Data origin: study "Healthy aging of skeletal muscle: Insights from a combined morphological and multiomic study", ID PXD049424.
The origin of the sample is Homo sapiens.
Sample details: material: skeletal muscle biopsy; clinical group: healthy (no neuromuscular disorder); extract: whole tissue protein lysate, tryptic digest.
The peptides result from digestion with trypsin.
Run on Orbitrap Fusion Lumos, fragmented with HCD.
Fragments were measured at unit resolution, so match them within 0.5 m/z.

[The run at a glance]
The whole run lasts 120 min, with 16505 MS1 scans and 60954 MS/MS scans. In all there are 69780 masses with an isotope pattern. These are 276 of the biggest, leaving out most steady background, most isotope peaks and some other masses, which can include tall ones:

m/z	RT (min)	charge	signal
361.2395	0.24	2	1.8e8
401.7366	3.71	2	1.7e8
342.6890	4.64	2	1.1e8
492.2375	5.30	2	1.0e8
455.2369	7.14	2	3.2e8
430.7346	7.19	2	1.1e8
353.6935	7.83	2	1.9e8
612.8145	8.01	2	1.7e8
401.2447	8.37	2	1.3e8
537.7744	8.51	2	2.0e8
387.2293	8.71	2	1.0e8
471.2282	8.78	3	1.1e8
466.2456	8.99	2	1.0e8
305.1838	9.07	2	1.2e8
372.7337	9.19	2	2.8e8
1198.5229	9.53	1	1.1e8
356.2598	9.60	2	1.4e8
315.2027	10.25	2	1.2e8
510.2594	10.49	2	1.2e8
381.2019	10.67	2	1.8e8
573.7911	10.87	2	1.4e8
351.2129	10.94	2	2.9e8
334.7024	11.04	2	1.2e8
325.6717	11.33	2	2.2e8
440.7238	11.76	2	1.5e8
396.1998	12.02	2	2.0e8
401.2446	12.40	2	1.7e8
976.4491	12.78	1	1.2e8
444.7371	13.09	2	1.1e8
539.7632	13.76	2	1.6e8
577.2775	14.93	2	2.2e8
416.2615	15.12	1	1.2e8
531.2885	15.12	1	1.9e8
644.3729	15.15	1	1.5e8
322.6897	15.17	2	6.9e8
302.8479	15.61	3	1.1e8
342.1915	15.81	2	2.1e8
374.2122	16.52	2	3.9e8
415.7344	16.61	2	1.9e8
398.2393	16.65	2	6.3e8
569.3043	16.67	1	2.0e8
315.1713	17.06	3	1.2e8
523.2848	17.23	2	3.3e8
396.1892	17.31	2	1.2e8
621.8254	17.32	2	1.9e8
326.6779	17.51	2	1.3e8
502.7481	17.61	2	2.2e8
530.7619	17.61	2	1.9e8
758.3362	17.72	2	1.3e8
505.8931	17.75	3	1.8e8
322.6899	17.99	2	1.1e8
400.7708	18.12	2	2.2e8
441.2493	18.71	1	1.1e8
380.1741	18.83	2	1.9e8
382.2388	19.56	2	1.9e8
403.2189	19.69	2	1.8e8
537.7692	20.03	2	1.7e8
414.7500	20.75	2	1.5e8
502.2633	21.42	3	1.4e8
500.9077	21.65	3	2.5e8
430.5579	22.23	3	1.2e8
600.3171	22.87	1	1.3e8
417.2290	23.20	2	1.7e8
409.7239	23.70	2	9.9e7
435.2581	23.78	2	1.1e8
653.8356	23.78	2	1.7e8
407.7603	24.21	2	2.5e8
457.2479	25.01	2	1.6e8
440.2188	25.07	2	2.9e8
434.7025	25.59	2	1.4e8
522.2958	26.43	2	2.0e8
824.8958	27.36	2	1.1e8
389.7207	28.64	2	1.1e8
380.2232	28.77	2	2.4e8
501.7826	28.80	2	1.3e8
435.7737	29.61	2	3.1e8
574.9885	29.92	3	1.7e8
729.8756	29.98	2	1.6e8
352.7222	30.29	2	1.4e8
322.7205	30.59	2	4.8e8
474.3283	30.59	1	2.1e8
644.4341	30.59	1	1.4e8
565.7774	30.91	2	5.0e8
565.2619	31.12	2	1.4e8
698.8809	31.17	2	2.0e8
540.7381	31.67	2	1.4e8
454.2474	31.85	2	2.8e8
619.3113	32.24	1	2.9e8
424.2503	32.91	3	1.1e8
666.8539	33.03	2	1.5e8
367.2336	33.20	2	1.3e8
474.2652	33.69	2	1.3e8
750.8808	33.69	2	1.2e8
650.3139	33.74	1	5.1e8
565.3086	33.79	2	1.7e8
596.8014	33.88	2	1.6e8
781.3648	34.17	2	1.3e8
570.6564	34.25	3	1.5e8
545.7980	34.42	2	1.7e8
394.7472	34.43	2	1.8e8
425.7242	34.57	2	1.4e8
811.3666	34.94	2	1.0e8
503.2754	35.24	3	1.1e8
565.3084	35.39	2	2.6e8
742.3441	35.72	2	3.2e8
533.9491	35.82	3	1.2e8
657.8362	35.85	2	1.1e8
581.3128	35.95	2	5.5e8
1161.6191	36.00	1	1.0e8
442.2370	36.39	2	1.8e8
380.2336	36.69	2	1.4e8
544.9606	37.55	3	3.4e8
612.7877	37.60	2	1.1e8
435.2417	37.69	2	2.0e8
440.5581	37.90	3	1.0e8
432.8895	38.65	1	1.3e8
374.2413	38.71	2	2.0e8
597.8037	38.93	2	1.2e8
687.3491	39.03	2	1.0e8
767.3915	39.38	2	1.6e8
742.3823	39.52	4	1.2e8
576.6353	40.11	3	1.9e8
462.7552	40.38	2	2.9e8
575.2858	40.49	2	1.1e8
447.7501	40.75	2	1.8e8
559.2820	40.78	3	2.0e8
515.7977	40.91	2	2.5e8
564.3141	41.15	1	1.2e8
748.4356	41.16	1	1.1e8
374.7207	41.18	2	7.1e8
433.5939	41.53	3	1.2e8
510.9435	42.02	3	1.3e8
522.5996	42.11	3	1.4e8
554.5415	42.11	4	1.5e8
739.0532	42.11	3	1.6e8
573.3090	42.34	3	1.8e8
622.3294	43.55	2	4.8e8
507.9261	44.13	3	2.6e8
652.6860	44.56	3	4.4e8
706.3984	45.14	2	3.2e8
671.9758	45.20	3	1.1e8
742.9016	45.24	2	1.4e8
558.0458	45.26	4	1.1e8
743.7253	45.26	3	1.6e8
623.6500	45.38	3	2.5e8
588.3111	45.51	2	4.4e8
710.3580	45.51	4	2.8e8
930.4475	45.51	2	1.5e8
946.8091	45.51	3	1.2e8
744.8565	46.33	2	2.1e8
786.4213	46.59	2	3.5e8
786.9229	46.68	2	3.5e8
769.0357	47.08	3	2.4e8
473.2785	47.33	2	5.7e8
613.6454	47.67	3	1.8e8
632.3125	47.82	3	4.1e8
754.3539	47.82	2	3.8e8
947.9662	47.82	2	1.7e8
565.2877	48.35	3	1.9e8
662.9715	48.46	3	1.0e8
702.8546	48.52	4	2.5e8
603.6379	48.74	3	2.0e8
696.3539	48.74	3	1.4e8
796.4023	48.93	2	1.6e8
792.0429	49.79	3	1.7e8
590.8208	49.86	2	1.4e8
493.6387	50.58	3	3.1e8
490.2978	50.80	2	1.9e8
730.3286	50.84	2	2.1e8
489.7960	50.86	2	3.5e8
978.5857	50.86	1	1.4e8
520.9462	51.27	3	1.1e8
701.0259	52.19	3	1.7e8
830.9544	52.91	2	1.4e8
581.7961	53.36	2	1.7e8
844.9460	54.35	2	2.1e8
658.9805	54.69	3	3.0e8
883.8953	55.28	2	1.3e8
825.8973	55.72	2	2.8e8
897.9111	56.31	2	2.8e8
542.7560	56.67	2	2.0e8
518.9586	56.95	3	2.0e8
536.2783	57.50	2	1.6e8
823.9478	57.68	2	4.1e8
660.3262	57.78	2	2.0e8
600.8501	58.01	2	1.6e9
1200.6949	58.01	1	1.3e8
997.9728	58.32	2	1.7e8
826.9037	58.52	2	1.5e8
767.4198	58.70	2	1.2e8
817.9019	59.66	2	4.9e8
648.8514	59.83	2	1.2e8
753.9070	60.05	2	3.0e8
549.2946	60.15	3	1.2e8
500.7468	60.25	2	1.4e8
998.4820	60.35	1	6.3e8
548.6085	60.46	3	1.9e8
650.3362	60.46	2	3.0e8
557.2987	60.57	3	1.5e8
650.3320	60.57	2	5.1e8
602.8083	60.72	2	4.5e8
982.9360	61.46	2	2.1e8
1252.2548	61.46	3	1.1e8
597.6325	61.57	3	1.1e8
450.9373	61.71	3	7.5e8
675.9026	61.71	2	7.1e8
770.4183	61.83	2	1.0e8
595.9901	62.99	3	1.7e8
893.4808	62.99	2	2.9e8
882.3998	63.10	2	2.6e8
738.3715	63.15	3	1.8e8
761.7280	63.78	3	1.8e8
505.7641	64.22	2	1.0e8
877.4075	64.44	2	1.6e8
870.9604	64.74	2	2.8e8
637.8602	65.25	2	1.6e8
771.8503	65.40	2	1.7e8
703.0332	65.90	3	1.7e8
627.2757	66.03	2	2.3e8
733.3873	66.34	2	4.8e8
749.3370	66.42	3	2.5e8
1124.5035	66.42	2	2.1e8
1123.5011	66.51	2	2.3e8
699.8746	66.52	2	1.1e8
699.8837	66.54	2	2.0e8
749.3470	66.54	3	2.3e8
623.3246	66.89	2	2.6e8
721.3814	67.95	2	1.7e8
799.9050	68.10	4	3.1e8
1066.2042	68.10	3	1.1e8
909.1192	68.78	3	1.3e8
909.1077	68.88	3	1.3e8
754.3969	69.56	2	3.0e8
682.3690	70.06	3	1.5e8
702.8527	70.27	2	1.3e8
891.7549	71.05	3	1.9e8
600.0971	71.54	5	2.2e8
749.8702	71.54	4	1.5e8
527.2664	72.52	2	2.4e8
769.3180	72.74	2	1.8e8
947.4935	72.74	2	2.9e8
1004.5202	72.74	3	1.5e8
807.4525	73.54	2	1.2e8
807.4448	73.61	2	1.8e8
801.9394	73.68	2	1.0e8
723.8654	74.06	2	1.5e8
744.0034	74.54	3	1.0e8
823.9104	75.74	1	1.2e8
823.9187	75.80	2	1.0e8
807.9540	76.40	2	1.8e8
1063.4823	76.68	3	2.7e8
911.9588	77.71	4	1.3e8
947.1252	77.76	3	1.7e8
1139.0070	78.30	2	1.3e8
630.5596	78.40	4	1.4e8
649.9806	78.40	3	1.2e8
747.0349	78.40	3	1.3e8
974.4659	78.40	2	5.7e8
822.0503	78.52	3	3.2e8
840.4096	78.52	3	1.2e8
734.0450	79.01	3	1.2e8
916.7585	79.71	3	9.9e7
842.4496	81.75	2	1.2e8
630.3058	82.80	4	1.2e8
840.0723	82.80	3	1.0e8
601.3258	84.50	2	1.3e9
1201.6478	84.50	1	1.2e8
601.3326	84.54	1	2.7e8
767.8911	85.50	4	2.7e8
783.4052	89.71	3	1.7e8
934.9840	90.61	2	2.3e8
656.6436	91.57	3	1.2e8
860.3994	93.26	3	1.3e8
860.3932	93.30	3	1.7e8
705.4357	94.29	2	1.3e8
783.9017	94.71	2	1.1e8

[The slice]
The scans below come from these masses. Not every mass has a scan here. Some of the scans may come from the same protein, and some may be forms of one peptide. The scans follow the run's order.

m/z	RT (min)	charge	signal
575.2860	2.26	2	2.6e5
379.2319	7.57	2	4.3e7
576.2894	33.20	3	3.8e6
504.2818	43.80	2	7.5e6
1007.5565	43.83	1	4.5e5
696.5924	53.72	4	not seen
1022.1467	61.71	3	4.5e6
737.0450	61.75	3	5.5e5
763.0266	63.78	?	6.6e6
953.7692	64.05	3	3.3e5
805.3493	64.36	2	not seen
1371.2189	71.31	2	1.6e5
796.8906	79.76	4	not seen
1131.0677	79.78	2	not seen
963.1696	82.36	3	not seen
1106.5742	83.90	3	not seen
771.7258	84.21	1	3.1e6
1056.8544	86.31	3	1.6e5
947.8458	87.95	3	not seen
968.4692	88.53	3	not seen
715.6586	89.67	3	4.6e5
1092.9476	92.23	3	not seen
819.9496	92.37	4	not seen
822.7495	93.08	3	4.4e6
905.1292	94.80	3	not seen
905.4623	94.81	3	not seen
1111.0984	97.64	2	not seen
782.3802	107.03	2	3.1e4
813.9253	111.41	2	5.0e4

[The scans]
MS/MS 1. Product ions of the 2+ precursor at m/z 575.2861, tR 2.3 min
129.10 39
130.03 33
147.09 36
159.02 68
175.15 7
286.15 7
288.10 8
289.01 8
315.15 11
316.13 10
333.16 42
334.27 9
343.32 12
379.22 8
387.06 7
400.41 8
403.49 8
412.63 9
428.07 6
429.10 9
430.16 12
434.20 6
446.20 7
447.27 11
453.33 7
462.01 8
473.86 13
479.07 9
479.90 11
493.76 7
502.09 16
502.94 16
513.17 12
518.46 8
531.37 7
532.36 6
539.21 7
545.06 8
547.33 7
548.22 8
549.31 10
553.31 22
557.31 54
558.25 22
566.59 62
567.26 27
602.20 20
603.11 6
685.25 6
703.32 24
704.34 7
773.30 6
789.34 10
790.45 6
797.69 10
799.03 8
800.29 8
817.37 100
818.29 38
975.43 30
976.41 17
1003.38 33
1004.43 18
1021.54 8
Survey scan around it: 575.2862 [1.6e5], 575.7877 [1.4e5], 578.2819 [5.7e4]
Matched peaks: 817.37 b7, 159.02 imm(W), 566.59 precursor-H2O 2+, 333.16 y2, 129.10 a1, 818.29 b7 isotope, 147.09 y1, 1003.38 b8, 975.43 y8-H2O or a8, 703.32 b6, 602.20 b5, 1004.43 b8 isotope, 430.16 y3-NH3, 315.15 y2-H2O, 447.27 y3, 789.34 a7, 429.10 y3-H2O, 800.29 b7-NH3, 548.22 y4, 446.20 a4, 531.37 y4-NH3, 286.15 b2, 704.34 b6 isotope, 387.06 b3, 685.25 b6-H2O, 603.11 b5 isotope
Shortlist:
* RETSQTNWK	99%
Source protein: Titin (TTN, Q8WZ42)

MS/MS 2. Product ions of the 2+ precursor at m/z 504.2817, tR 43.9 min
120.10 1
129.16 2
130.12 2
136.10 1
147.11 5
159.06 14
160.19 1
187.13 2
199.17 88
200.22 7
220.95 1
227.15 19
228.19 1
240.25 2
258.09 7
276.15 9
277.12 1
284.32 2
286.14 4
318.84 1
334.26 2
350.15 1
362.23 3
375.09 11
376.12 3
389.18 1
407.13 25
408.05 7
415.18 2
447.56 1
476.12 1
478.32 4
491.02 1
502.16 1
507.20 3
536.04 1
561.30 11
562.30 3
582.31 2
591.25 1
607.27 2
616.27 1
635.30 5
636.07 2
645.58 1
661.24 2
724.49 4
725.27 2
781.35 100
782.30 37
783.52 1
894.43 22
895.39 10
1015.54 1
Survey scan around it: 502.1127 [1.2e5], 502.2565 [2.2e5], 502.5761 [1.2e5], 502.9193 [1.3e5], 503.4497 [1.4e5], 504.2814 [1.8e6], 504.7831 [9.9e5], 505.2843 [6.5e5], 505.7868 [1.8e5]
Matched peaks: 781.35 y6, 199.17 a2, 782.30 y6 isotope, 894.43 y7, 227.15 b2, 159.06 imm(W), 561.30 y4, 375.09 y3, 895.39 y7 isotope, 276.15 y2, 258.09 y2-H2O, 147.11 y1, 724.49 y5, 562.30 y4 isotope, 376.12 y3 isotope, 129.16 y1-H2O
Shortlist:
* IIGYWVEK	99%
Source protein: Titin (TTN, Q8WZ42)

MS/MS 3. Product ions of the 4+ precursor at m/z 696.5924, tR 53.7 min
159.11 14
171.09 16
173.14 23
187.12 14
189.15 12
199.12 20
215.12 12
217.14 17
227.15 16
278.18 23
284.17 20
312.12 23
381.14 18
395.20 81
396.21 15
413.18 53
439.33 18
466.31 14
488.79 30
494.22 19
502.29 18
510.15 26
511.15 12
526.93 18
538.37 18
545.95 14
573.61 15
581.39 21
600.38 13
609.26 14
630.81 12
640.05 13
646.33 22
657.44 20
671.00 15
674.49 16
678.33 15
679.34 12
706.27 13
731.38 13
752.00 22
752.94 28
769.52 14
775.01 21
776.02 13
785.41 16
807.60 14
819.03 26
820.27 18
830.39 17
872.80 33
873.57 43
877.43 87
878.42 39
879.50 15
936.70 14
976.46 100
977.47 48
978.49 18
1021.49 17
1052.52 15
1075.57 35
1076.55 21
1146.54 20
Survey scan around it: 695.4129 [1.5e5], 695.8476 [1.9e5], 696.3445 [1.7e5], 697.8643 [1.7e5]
Matched peaks: 976.46 y8, 877.43 y7, 413.18 b4-H2O, 977.47 y8 isotope, 878.42 y7 isotope, 1075.57 y9, 872.80 y17 2+, 488.79 y8 2+, 278.18 y2, 312.12 b3-H2O, 775.01 y15 2+, 1076.55 y9 isotope, 657.44 y5, 1146.54 y10, 199.12 b2-H2O, 538.37 y9 2+, 439.33 y7 2+, 502.29 y4-H2O or a5, 1021.49 b9-H2O, 217.14 b2, 674.49 y13 2+, 785.41 y22 3+, 159.11 imm(W), 731.38 y14 2+, 189.15 a2
Shortlist:
* ESITVGWHEPVSNGGSAVVGYHLEMK	99%
Source protein: Titin (TTN, Q8WZ42)

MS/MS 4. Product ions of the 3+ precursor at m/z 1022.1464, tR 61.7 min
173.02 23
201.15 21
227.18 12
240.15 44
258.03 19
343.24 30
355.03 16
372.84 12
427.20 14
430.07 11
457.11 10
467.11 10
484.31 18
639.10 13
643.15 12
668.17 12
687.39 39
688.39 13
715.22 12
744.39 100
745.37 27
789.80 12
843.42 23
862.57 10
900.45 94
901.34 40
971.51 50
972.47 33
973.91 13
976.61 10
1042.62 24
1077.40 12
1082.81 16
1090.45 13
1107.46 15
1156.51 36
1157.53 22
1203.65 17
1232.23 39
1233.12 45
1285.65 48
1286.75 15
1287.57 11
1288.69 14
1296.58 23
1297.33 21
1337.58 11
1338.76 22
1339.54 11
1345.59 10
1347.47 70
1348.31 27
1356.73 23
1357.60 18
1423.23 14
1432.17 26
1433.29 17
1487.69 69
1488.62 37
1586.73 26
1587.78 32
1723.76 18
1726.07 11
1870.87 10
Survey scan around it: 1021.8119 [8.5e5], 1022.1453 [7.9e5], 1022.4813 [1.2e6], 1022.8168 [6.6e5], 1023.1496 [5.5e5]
Matched peaks: 744.39 y8, 900.45 y10, 1347.47 y26 2+, 1487.69 y16, 971.51 y11, 1285.65 y14, 240.15 b3-H2O, 687.39 y7, 1232.23 y24 2+, 1488.62 y16 isotope, 1156.51 y13, 972.47 y11 isotope, 1587.78 y17 isotope, 343.24 a4, 745.37 y8 isotope, 1432.17 y28 2+, 1586.73 y17, 1042.62 y12, 843.42 y9, 1296.58 y25 2+, 1356.73 y15, 173.02 a2, 1157.53 y13 isotope, 201.15 b2, 258.03 b3, 1357.60 y15 isotope, 1723.76 y18, 1203.65 y23 2+, 1082.81 b20 2+, 1286.75 y14 isotope, 1423.23 y28-H2O 2+, 688.39 y7 isotope, 372.84 y8 2+, 862.57 y18 2+, 1345.59 b27 2+, 1870.87 y19
Shortlist:
* VTGLTEGNEYEFHVMAENAAGVGPASGISR isolated at M+1	35%
* VTGLTEGN[+0.9840]EYEFHVMAENAAGVGPASGISR	25%
* VTGLTEGNEYEFHVMAEN[+0.9840]AAGVGPASGISR	5%
Source protein: Titin (TTN, Q8WZ42), if the peptide is right

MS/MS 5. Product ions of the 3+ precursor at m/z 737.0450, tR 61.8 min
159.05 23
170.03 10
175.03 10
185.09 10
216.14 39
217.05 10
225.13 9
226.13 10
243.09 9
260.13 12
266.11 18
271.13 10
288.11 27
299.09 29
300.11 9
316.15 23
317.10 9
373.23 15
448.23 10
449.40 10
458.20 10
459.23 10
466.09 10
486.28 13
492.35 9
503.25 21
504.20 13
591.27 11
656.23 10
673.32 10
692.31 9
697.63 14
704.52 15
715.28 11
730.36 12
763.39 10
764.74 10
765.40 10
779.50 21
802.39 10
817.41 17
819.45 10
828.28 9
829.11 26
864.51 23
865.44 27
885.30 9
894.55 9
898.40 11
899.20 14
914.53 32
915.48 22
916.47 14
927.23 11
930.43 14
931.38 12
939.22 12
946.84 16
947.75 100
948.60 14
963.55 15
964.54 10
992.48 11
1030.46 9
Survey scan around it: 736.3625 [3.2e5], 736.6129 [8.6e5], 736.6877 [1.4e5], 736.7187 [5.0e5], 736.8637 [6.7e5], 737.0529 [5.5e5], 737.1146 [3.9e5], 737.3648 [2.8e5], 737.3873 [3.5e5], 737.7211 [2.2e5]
Matched peaks: 947.75 y17 2+, 288.11 a2, 864.51 y7, 159.05 imm(W), 316.15 b2, 373.23 y3, 963.55 y8, 899.20 y16 2+, 486.28 y4, 260.13 y2, 898.40 b7-H2O, 673.32 b12 2+, 763.39 y6, 964.54 y8 isotope, 1030.46 b9
Shortlist:
* WEPPKYDGGSQ[+0.9840]VTNYILLK	75%
* WEPPKYDGGSQVTN[+0.9840]YILLK	10%
* WEPPKYDGGSQVTNYILLK isolated at M+1	5%
Source protein: Titin (TTN, Q8WZ42)

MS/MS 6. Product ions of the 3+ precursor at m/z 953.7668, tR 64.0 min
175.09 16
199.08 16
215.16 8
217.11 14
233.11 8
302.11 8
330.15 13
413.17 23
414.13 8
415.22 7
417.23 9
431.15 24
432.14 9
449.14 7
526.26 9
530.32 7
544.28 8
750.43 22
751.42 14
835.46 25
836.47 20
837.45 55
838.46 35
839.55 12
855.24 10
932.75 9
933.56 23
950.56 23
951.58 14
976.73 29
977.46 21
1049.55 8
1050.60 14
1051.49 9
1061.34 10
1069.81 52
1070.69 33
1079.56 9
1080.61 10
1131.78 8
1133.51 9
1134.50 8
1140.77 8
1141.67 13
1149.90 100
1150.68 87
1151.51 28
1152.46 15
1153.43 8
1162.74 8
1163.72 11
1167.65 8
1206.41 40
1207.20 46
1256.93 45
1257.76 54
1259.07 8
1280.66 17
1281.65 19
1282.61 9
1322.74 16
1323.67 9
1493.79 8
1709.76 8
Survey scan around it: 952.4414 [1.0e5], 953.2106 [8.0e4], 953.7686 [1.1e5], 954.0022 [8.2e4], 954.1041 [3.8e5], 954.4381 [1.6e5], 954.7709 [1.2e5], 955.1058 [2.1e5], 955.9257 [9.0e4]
Matched peaks: 1149.90 y20 2+, 837.45 y7, 1069.81 y19 2+, 1256.93 y22 2+, 1206.41 y21 2+, 838.46 y7 isotope, 976.73 y18 2+, 431.15 b4-H2O, 950.56 y8, 750.43 y6, 977.46 b8-H2O, 1280.66 y12, 199.08 b2-H2O, 175.09 y1, 951.58 y8 isotope, 217.11 b2, 751.42 y6 isotope, 330.15 b3-H2O, 855.24 y16 2+, 417.23 y3, 1079.56 y9, 432.14 b4-H2O isotope, 1133.51 b9-H2O, 1140.77 y20-H2O 2+, 544.28 b5-H2O, 530.32 y4, 449.14 b4
Shortlist:
* ESMTLC[+57.0215]WSRPESDGGSEISGYIIER	99%
Source protein: Titin (TTN, Q8WZ42)

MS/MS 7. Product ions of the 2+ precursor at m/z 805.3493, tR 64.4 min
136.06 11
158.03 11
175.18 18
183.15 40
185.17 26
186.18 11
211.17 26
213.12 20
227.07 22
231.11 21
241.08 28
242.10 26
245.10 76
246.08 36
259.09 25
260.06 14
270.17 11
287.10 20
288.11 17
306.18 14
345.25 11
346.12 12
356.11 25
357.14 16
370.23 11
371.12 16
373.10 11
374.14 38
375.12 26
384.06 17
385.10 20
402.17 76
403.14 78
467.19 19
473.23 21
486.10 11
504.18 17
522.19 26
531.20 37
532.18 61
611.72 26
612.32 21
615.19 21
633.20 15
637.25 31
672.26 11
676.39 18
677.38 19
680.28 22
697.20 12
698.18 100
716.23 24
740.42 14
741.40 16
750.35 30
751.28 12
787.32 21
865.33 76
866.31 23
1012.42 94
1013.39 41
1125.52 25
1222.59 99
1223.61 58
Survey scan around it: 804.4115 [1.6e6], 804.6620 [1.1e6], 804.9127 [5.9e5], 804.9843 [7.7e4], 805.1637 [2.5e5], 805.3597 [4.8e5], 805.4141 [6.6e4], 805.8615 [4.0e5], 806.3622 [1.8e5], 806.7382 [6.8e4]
Matched peaks: 1222.59 y10, 1012.42 y8, 865.33 y7, 1223.61 y10 isotope, 1013.39 y8 isotope, 637.25 y5, 750.35 y6, 241.08 b2-H2O, 522.19 y4, 611.72 y10 2+, 259.09 b2, 1125.52 y9, 866.31 y7 isotope, 231.11 a2, 467.19 b4-H2O, 676.39 y11 2+, 175.18 y1, 504.18 y4-H2O, 306.18 y2, 751.28 y6 isotope, 158.03 y1-NH3
Shortlist:
* EEEPLFDIDSEMR	90%
Source protein: Titin (TTN, Q8WZ42)

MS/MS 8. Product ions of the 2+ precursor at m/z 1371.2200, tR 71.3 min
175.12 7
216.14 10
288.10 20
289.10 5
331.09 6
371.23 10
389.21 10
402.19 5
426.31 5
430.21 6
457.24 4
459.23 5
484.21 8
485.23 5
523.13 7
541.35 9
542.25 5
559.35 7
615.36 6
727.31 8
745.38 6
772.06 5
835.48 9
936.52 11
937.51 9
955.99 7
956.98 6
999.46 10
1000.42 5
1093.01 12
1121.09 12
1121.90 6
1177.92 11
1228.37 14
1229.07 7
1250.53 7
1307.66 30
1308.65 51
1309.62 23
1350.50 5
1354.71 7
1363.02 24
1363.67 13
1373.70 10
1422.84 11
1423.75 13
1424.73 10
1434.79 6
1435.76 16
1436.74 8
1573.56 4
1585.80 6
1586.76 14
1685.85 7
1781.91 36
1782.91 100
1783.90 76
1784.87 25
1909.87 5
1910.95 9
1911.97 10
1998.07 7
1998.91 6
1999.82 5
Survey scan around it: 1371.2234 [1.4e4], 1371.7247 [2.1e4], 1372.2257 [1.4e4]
Matched peaks: 1781.91 y17, 1307.66 y13, 1363.02 precursor-NH3 2+, 288.10 b3 or y2, 1422.84 y14, 936.52 y8, 371.23 b4-H2O, 999.46 y19 2+, 389.21 b4, 835.48 y7, 541.35 b6-H2O, 484.21 b5-H2O, 727.31 b7-H2O, 955.99 y18 2+, 559.35 b6, 615.36 y5, 745.38 b7, 1434.79 b13, 1585.80 y15, 1909.87 y18
Shortlist:
* SSITLGWSKPVYDGGSAVTGYVVEIR	90%
Source protein: Titin (TTN, Q8WZ42)

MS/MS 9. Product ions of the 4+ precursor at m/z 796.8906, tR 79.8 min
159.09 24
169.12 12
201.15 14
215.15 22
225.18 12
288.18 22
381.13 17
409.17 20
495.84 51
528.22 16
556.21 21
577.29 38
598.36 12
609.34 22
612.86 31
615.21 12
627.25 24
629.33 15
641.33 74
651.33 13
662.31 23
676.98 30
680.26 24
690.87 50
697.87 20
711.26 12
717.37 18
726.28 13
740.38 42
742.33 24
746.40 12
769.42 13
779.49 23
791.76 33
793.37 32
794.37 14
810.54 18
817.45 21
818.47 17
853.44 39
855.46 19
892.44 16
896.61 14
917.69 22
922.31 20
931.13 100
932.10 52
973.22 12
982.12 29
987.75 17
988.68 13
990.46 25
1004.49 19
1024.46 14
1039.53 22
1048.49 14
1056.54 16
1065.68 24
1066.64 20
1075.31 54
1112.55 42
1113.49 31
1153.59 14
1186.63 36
Matched peaks: 931.13 b17 2+, 1112.55 y9, 793.37 y6, 1113.49 y9 isotope, 680.26 y5, 1065.68 b20 2+, 159.09 imm(W), 662.31 y5-H2O, 609.34 b6, 987.75 b18 2+ or y26 3+, 1056.54 b20-H2O 2+, 892.44 y7, 528.22 y8 2+, 896.61 b8, 1024.46 b9, 225.18 b2
Shortlist:
* HSISLAWTKPMYDGGTDIVGYVLEM[+15.9949]QEK	99%
Source protein: Titin (TTN, Q8WZ42)

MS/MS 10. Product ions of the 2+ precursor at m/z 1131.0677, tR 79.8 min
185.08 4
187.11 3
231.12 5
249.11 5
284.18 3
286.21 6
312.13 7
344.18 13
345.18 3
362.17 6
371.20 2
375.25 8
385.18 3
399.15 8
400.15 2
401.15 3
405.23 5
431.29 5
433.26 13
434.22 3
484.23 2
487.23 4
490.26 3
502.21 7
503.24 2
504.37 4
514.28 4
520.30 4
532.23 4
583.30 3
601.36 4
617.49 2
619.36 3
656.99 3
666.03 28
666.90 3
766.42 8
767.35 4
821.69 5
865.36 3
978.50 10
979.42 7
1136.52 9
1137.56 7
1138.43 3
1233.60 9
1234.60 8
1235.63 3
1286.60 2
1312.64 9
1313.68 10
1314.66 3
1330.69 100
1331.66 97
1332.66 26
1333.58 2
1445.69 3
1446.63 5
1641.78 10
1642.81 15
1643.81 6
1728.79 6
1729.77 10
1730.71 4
Matched peaks: nothing assigned
Shortlist: not identified

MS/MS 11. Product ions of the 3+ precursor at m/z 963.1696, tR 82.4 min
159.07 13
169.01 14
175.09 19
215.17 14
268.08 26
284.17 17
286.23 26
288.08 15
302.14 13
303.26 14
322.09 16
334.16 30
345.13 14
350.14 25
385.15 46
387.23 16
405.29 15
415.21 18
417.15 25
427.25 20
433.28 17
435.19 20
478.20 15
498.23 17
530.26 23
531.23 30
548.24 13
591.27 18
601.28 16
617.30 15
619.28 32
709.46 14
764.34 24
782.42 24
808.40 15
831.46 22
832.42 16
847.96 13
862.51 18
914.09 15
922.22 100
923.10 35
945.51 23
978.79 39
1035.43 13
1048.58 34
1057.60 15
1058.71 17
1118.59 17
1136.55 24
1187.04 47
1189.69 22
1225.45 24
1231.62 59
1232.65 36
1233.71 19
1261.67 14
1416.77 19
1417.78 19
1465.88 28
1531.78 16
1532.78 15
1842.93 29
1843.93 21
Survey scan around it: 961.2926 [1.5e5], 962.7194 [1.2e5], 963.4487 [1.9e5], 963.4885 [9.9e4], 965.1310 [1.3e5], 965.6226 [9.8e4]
Matched peaks: 922.22 y17 2+, 1231.62 y10, 1187.04 y21 2+, 385.15 b4-H2O, 978.79 y18 2+, 1232.65 y10 isotope, 531.23 y4, 1842.93 y17, 286.23 y2-NH3, 1225.45 b11-H2O, 1136.55 y20 2+, 1843.93 y17 isotope, 1416.77 y13, 1417.78 y13 isotope, 175.09 y1, 415.21 y3-NH3, 498.23 b5-H2O, 284.17 b3-H2O, 1531.78 y14, 1532.78 y14 isotope, 617.30 b6, 303.26 y2, 302.14 b3, 1035.43 y8, 159.07 imm(W)
Shortlist:
* DSVTITWEIPTIDGGAPVNNYIVEKR	90%
Source protein: Titin (TTN, Q8WZ42)

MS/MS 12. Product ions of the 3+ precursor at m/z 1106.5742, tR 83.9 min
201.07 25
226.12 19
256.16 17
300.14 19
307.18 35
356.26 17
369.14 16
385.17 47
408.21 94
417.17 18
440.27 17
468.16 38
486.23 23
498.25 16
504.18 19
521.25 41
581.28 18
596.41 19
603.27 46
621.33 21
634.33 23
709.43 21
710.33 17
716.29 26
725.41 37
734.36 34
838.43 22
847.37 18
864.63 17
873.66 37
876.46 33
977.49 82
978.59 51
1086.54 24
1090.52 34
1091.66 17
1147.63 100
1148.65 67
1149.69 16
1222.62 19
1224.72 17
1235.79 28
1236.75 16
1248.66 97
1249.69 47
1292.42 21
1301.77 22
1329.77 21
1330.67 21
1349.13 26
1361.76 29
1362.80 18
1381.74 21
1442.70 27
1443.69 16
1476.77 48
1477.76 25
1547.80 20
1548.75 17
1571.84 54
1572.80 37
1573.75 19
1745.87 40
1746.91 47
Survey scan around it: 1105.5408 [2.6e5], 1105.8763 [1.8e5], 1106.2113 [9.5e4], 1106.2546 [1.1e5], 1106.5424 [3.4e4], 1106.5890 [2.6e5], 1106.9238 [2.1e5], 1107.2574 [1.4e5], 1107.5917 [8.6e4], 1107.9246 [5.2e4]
Matched peaks: 1147.63 y10, 1248.66 y11, 408.21 y3, 977.49 y8, 1148.65 y10 isotope, 1571.84 b14, 1476.77 y13, 1249.69 y11 isotope, 1746.91 y16 isotope, 603.27 b6-H2O, 521.25 y4, 1745.87 y16, 1572.80 b14 isotope, 873.66 y16 2+, 307.18 y2, 1090.52 y9, 734.36 b7, 876.46 y7, 1361.76 y12, 1235.79 y22 2+, 1442.70 b13, 1349.13 y24 2+, 716.29 b7-H2O, 201.07 b2, 1477.76 y13 isotope, 1086.54 b10-H2O, 634.33 y5, 1292.42 y23 2+, 621.33 b6, 1330.67 b12 isotope, 1329.77 b12, 1547.80 y14, 504.18 b5-H2O or y4-NH3, 1362.80 y12 isotope, 417.17 b4-H2O, 847.37 b8, 864.63 y16-H2O 2+, 1548.75 y14 isotope, 1091.66 y9 isotope, 1443.69 b13 isotope
Shortlist:
* EAFSSVIIKEPQIEPTADLTGITNQLITC[+57.0215]K isolated at M+1	60%
* EAFSSVIIKEPQ[+0.9840]IEPTADLTGITNQLITC[+57.0215]K	20%
Source protein: Titin (TTN, Q8WZ42), if the peptide is right

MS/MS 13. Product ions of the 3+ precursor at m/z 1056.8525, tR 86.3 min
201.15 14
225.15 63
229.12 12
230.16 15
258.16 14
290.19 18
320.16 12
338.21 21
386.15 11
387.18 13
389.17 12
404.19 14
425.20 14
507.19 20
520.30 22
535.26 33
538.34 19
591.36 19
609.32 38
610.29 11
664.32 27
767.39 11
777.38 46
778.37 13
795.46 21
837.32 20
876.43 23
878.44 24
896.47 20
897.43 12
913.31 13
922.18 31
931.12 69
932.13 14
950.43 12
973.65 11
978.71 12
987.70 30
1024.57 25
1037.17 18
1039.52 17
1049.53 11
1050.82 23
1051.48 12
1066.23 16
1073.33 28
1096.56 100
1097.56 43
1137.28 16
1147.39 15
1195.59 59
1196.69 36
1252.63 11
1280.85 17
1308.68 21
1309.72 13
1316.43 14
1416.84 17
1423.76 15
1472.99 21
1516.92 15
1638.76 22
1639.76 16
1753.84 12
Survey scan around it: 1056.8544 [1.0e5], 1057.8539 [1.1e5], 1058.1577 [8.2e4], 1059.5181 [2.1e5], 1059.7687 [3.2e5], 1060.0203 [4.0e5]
Compared with scan 9, this peptide measures about 16.00 Da lighter. Recurring here: that scan's b2, b6, b8, b9 and b17 2+. Moved by the same mass: that scan's y5 to 664.32, y6 to 777.38, y7 to 876.43, y9 to 1096.56.
Matched peaks: 1096.56 y9, 931.12 b17 2+, 225.15 b2, 1195.59 y10, 777.38 y6, 1097.56 y9 isotope, 609.32 b6, 535.26 y4, 922.18 b17-H2O 2+, 987.70 b18 2+, 1073.33 y19 2+, 664.32 y5, 1024.57 b9, 878.44 b8-H2O, 876.43 y7, 1050.82 precursor-H2O 3+, 520.30 b5-H2O or y8 2+, 1638.76 y15, 1308.68 y11, 795.46 b7, 1472.99 y26 2+, 338.21 b3, 896.47 b8, 591.36 b6-H2O, 538.34 b5, 1037.17 b19 2+, 1280.85 y22 2+, 1039.52 y8, 1137.28 y20 2+, 1639.76 y15 isotope, 1423.76 y12, 1147.39 b21 2+, 425.20 b4, 1316.43 y23 2+, 258.16 y2-H2O, 404.19 y3, 778.37 y6 isotope, 1309.72 y11 isotope, 387.18 y3-NH3, 978.71 b18-H2O 2+, 1753.84 y16, 320.16 b3-H2O, 389.17 y6 2+ or b7-H2O 2+, 897.43 b8 isotope, 767.39 a7, 610.29 b6 isotope, 1252.63 b11, 386.15 y3-H2O
Shortlist:
* HSISLAWTKPMYDGGTDIVGYVLEMQEK	99%
Source protein: Titin (TTN, Q8WZ42)

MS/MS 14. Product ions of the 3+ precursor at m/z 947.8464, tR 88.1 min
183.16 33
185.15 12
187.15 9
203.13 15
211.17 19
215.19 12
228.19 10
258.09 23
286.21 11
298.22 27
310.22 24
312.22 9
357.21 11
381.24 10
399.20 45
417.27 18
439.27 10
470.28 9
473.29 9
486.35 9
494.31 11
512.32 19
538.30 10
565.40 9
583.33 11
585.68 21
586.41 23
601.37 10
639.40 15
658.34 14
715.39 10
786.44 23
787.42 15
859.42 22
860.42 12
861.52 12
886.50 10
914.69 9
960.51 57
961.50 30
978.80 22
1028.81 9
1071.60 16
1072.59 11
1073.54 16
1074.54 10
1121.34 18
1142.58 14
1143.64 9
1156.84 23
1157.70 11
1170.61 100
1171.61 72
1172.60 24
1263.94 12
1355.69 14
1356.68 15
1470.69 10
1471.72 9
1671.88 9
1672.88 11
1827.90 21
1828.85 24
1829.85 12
Matched peaks: 1170.61 y10, 1171.61 y10 isotope, 960.51 y8, 399.20 b4-H2O, 961.50 y8 isotope, 298.22 b3-H2O, 1828.85 y17 isotope, 310.22 y2, 1156.84 y21 2+, 859.42 y7, 978.80 y18 2+, 1827.90 y17, 512.32 b5-H2O, 1121.34 y20 2+, 417.27 b4, 1073.54 y9, 639.40 y5, 203.13 b2, 1356.68 y13 isotope, 1355.69 y13, 1263.94 y23 2+, 185.15 b2-H2O, 860.42 y7 isotope, 583.33 b6-H2O, 1672.88 b16 isotope, 439.27 y3, 886.50 b8, 1470.69 y14, 538.30 y4, 1074.54 y9 isotope, 601.37 b6, 914.69 y17 2+, 1671.88 b16, 1471.72 y14 isotope
Shortlist:
* TTITIAWVKPLFDGGAPITGYTVEYK	90%
Source protein: Titin (TTN, Q8WZ42)

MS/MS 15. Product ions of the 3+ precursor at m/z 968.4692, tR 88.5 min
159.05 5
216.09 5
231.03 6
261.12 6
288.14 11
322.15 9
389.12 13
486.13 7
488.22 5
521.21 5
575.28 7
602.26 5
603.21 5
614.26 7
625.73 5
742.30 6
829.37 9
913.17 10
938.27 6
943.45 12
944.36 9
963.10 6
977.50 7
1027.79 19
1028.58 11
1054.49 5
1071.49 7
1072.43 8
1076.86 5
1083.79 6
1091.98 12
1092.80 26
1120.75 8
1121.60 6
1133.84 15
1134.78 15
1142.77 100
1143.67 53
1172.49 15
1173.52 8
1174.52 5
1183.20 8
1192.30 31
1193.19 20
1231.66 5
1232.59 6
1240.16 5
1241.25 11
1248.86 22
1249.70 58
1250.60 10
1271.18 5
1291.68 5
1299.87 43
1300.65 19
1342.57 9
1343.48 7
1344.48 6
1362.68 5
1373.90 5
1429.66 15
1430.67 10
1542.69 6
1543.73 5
Matched peaks: nothing assigned
Shortlist: unassigned

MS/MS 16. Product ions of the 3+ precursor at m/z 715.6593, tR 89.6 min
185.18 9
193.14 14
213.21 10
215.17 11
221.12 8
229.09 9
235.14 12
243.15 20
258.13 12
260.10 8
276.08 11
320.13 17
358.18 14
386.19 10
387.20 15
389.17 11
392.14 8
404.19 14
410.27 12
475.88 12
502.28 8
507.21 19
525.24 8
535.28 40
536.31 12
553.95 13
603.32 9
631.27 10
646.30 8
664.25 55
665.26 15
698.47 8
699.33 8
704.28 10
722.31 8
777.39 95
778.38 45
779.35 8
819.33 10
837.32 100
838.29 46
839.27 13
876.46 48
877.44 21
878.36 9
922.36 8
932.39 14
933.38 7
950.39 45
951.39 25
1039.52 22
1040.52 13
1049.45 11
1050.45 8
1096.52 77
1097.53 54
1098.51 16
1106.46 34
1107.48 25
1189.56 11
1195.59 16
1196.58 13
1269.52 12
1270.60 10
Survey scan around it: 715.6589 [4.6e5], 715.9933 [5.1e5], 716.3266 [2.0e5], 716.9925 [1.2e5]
Against scan 13, this peptide measures about 1023.58 Da lighter. Shared peaks include that scan's y3, y4, y5, y6, y7, y8, y9 and y10. Moved by the same mass, divided by the ion's charge: scan 13's b11 to 229.09 (b2 here), b18 2+ to 475.88 (b9 2+ here), b19 2+ to 525.24 (b10 2+ here).
Matched peaks: 837.32 b8, 777.39 y6, 1096.52 y9, 664.25 y5, 1097.53 y9 isotope, 876.46 y7, 838.29 b8 isotope, 950.39 b9, 778.38 y6 isotope, 535.28 y4, 1106.46 b11, 1107.48 b11 isotope, 951.39 b9 isotope, 1039.52 y8, 507.21 b4, 1195.59 y10, 665.26 y5 isotope, 387.20 y3-NH3, 404.19 y3, 932.39 b9-H2O, 1196.58 y10 isotope, 1040.52 y8 isotope, 553.95 b11 2+, 1269.52 b12, 475.88 b9 2+, 258.13 y2-H2O, 536.31 y4 isotope, 1049.45 b10, 389.17 y6 2+, 276.08 y2, 1270.60 b12 isotope, 704.28 b7-H2O, 386.19 y3-H2O, 819.33 b8-H2O, 603.32 b6-H2O, 229.09 b2, 722.31 b7, 525.24 b10 2+, 392.14 b3, 1050.45 b10 isotope, 933.38 b9-H2O isotope
Shortlist:
* PMYDGGTDIVGYVLEMQEK	90%
Source protein: Titin (TTN, Q8WZ42)

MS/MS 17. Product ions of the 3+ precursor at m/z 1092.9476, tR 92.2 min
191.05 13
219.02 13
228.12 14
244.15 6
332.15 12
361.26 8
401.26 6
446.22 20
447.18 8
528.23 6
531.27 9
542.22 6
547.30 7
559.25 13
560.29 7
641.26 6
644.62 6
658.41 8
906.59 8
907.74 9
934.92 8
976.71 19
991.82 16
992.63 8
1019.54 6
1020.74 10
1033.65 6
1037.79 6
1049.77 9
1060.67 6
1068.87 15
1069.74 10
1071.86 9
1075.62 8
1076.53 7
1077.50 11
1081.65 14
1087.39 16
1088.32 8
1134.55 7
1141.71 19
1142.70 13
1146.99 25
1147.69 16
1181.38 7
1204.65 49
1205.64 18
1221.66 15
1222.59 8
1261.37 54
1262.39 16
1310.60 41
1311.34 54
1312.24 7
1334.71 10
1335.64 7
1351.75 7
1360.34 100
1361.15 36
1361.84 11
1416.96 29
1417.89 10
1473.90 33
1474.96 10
Matched peaks: 1310.60 y25 2+, 1146.99 y22 2+, 446.22 b4, 1141.71 b10, 991.82 y19 2+, 1068.87 y21 2+, 1221.66 y11, 1142.70 b10 isotope, 559.25 b5, 191.05 a2, 219.02 b2, 332.15 b3, 1334.71 y12, 531.27 a5, 1222.59 y11 isotope, 447.18 b4 isotope, 361.26 y3, 906.59 y8, 1134.55 y10, 547.30 y5, 1335.64 y12 isotope, 1019.54 y9, 542.22 b5-NH3, 641.26 b6-NH3
Shortlist:
* AFINIVVLDRPGPPTGPVVISDITEESVTLK	90%
Source protein: Titin (TTN, Q8WZ42)

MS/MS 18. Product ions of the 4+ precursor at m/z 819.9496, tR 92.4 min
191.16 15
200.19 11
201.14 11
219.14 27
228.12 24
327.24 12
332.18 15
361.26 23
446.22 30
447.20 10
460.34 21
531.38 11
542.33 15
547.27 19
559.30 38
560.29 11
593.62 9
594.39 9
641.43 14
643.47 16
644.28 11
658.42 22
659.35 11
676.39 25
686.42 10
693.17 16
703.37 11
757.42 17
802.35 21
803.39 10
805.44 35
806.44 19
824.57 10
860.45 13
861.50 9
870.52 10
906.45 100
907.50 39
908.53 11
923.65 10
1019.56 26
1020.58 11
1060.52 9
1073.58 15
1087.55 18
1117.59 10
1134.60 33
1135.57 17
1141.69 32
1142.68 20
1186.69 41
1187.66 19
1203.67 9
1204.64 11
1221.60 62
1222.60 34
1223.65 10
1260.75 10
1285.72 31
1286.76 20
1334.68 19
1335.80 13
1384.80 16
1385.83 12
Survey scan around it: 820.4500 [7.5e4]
Same neutral mass as scan 17, at another charge and at about the same time. Recurring here: scan 17's b10, y3, y5, y8, y9, y10, y11 and y12.
Matched peaks: 906.45 y8, 1221.60 y11, 907.50 y8 isotope, 559.30 b5, 805.44 y7, 1222.60 y11 isotope, 1134.60 y10, 1141.69 b10, 446.22 b4, 219.14 b2, 1019.56 y9, 676.39 y6, 361.26 y3, 658.42 b6, 460.34 y4, 1142.68 b10 isotope, 1334.68 y12, 806.44 y7 isotope, 547.27 y5, 757.42 b7, 1135.57 y10 isotope, 542.33 b5-NH3, 332.18 b3, 191.16 a2, 641.43 b6-NH3, 1335.80 y12 isotope, 1020.58 y9 isotope, 560.29 b5 isotope, 531.38 a5, 1204.64 y11-NH3 or y23 2+, 1260.75 y24 2+, 447.20 b4 isotope, 824.57 b16 2+, 1117.59 y10-NH3, 870.52 b8
Shortlist:
* AFINIVVLDRPGPPTGPVVISDITEESVTLK	90%
Source protein: Titin (TTN, Q8WZ42)

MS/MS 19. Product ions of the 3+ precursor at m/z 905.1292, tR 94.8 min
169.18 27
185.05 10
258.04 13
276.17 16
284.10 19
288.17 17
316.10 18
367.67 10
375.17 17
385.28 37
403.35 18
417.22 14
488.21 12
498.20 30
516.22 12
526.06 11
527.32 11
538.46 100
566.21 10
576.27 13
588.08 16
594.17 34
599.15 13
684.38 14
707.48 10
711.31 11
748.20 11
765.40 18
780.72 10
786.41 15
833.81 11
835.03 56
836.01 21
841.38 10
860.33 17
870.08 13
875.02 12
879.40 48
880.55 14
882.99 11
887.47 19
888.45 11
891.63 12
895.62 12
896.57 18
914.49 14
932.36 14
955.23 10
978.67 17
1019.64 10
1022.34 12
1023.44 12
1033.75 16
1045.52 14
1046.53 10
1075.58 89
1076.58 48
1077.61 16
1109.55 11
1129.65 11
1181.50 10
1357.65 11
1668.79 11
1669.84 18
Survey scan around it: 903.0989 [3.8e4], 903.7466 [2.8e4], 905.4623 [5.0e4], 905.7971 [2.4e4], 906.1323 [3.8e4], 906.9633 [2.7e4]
Relative to scan 11, this peptide measures about 174.12 Da lighter. Moved by the same mass, divided by the ion's charge: that scan's y14 to 1357.65 (y13 here), y17 to 1668.79 (y16 here), y17 2+ to 835.03 (y16 2+ here), y18 2+ to 891.63 (y17 2+ here).
Matched peaks: 538.46 y9 2+, 1075.58 y9, 835.03 y16 2+, 879.40 y7, 1076.58 y9 isotope, 385.28 b4-H2O, 498.20 b5-H2O, 284.10 b3-H2O, 765.40 y6, 403.35 b4, 375.17 y3, 978.67 y8, 276.17 y2, 786.41 y15 2+, 1045.52 b9, 914.49 b8-H2O, 880.55 y7 isotope, 932.36 b8, 488.21 y4, 891.63 y17 2+, 516.22 b5, 1129.65 y10-NH3, 1357.65 y13, 1668.79 y16, 185.05 b2-H2O, 1046.53 b9 isotope
Shortlist:
* DSVTITWEIPTID[-18.0106]GGAPVNNYIVEK	60%
* DSVTITWEIPT[-18.0106]IDGGAPVNNYIVEK	25%
Source protein: Titin (TTN, Q8WZ42)

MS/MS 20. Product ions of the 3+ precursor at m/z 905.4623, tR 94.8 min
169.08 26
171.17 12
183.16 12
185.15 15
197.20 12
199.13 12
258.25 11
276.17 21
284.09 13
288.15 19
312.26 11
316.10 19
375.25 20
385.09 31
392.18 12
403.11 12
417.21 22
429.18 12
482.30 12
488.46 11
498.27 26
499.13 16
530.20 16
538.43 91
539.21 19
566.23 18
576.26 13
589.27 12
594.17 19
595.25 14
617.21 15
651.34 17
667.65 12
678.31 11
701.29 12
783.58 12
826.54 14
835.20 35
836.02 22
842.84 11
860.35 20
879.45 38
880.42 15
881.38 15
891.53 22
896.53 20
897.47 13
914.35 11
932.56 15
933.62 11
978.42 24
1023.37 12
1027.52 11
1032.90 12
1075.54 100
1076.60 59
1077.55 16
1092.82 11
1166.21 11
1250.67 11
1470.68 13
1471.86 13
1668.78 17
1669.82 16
Matched peaks: nothing assigned
Shortlist: no peptide assigned

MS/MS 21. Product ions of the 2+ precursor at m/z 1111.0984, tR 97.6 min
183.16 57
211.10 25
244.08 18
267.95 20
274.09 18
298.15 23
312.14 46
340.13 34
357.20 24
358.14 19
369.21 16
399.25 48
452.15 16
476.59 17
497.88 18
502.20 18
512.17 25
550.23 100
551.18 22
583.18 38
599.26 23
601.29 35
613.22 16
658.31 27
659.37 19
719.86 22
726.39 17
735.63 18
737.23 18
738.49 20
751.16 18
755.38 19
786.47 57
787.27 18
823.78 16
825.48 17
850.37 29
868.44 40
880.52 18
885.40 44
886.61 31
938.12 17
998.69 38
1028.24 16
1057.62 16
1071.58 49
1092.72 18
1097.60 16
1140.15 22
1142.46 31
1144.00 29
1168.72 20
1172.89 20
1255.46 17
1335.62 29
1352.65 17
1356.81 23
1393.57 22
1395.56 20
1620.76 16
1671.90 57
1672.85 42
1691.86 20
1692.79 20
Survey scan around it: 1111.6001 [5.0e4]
Against scan 14, this peptide measures about 620.34 Da lighter. Recurring here: that scan's b6 and b16. Moved by the same mass: that scan's y8 to 340.13 (y3 here), y10 to 550.23 (y5 here), y14 to 850.37 (y9 here).
Matched peaks: 550.23 y5, 1671.90 b16, 399.25 b4-H2O, 1672.85 b16 isotope, 868.44 b8-H2O, 601.29 b6, 340.13 y3, 1335.62 y13, 850.37 y9, 298.15 b3-H2O, 551.18 y5 isotope, 1692.79 y16 isotope, 1691.86 y16, 1620.76 y15
Shortlist:
* TTITIAWVKPLFDGGAPITGY	99%
Source protein: Titin (TTN, Q8WZ42)

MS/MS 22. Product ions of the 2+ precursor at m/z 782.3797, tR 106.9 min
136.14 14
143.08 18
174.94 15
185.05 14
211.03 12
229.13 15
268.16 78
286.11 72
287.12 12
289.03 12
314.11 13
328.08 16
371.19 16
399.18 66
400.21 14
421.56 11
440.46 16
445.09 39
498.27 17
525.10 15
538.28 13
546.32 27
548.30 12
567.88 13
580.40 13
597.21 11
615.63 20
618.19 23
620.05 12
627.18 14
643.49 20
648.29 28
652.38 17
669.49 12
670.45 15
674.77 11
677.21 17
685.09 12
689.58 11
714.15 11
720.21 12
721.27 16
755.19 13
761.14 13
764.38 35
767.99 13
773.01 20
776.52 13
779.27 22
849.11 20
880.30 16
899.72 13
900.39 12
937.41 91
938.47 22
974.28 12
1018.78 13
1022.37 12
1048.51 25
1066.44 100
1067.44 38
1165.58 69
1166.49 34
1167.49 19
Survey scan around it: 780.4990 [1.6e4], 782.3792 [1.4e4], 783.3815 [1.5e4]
Matched peaks: 1066.44 y8, 937.41 y7, 268.16 b3-H2O, 286.11 b3, 1165.58 y9, 399.18 b4, 1067.44 y8 isotope, 1166.49 y9 isotope, 648.29 y4, 779.27 y5, 938.47 y7 isotope, 498.27 b5, 880.30 y6, 371.19 a4, 229.13 b2, 400.21 b4 isotope, 627.18 b6, 136.14 imm(Y), 211.03 b2-H2O
Shortlist:
* [+27.9949]-ISGLVEGTMYYFR	85%
Source protein: Titin (TTN, Q8WZ42)

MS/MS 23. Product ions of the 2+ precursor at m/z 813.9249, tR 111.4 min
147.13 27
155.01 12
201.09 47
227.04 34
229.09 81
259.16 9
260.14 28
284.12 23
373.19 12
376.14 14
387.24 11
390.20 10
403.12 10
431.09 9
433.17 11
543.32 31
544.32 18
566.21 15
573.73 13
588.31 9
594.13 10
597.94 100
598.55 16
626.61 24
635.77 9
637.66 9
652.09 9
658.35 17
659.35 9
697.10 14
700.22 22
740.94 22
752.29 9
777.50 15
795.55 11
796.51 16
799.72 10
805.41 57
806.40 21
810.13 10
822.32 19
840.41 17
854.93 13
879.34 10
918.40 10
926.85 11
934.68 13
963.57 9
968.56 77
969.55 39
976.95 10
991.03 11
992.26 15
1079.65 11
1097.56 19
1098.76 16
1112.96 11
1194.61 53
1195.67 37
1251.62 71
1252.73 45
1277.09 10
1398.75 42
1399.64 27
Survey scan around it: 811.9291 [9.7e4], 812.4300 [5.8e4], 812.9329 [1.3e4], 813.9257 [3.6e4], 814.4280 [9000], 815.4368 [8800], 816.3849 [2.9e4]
Matched peaks: 597.94 y10 2+, 229.09 b2, 968.56 y8, 1251.62 y11, 805.41 y7, 1194.61 y10, 201.09 a2, 1252.73 y11 isotope, 1398.75 y12, 969.55 y8 isotope, 1195.67 y10 isotope, 543.32 y5, 260.14 y2, 1399.64 y12 isotope, 147.13 y1, 806.40 y7 isotope, 1097.56 y9, 822.32 b7, 658.35 y6, 1098.76 y9 isotope, 376.14 b3, 373.19 y3, 433.17 b4, 403.12 y7 2+
Shortlist:
* VEFGPEYFDGLIIK	99%
Source protein: Titin (TTN, Q8WZ42)

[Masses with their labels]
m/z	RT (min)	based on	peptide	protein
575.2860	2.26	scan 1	RETSQTNWK	TTN
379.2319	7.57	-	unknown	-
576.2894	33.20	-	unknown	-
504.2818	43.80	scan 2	IIGYWVEK	TTN
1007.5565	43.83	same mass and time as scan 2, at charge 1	IIGYWVEK	TTN
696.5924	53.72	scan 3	ESITVGWHEPVSNGGSAVVGYHLEMK	TTN
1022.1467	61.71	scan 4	VTGLTEGNEYEFHVMAENAAGVGPASGISR isolated at M+1 (only a guess)	TTN, if the peptide is right
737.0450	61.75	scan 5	WEPPKYDGGSQ[+0.9840]VTNYILLK (modification uncertain)	TTN
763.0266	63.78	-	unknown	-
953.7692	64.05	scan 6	ESMTLC[+57.0215]WSRPESDGGSEISGYIIER	TTN
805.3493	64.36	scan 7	EEEPLFDIDSEMR	TTN
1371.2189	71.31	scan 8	SSITLGWSKPVYDGGSAVTGYVVEIR	TTN
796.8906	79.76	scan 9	HSISLAWTKPMYDGGTDIVGYVLEM[+15.9949]QEK	TTN
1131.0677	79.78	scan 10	unknown	-
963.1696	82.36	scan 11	DSVTITWEIPTIDGGAPVNNYIVEKR	TTN
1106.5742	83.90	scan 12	EAFSSVIIKEPQIEPTADLTGITNQLITC[+57.0215]K isolated at M+1 (uncertain)	TTN, if the peptide is right
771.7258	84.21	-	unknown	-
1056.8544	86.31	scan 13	HSISLAWTKPMYDGGTDIVGYVLEMQEK	TTN
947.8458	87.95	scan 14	TTITIAWVKPLFDGGAPITGYTVEYK	TTN
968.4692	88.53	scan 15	unknown	-
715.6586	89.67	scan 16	PMYDGGTDIVGYVLEMQEK	TTN
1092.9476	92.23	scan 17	AFINIVVLDRPGPPTGPVVISDITEESVTLK	TTN
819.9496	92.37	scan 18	AFINIVVLDRPGPPTGPVVISDITEESVTLK	TTN
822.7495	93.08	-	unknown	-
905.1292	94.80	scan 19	DSVTITWEIPTID[-18.0106]GGAPVNNYIVEK (site uncertain)	TTN
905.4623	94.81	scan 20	unknown	-
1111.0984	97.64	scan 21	TTITIAWVKPLFDGGAPITGY	TTN
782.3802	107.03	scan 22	[+27.9949]-ISGLVEGTMYYFR	TTN
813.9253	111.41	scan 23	VEFGPEYFDGLIIK	TTN

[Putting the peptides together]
- Scans 1, 2, 3, 5, 6, 7, 8, 9, 11, 13, 14, 16, 17, 18, 19, 21, 22 and 23: 16 peptides of Titin (TTN, Q8WZ42). These scans cover residues 26924-26948, 27025-27050, 27108-27120, 27487-27536, 27611-27636, 28108-28133, 28624-28632, 28885-28898, 29799-29806, 30283-30310, 30479-30504 and 30525-30537 of its 34350 residues. Scans 4 and 12 may belong here too.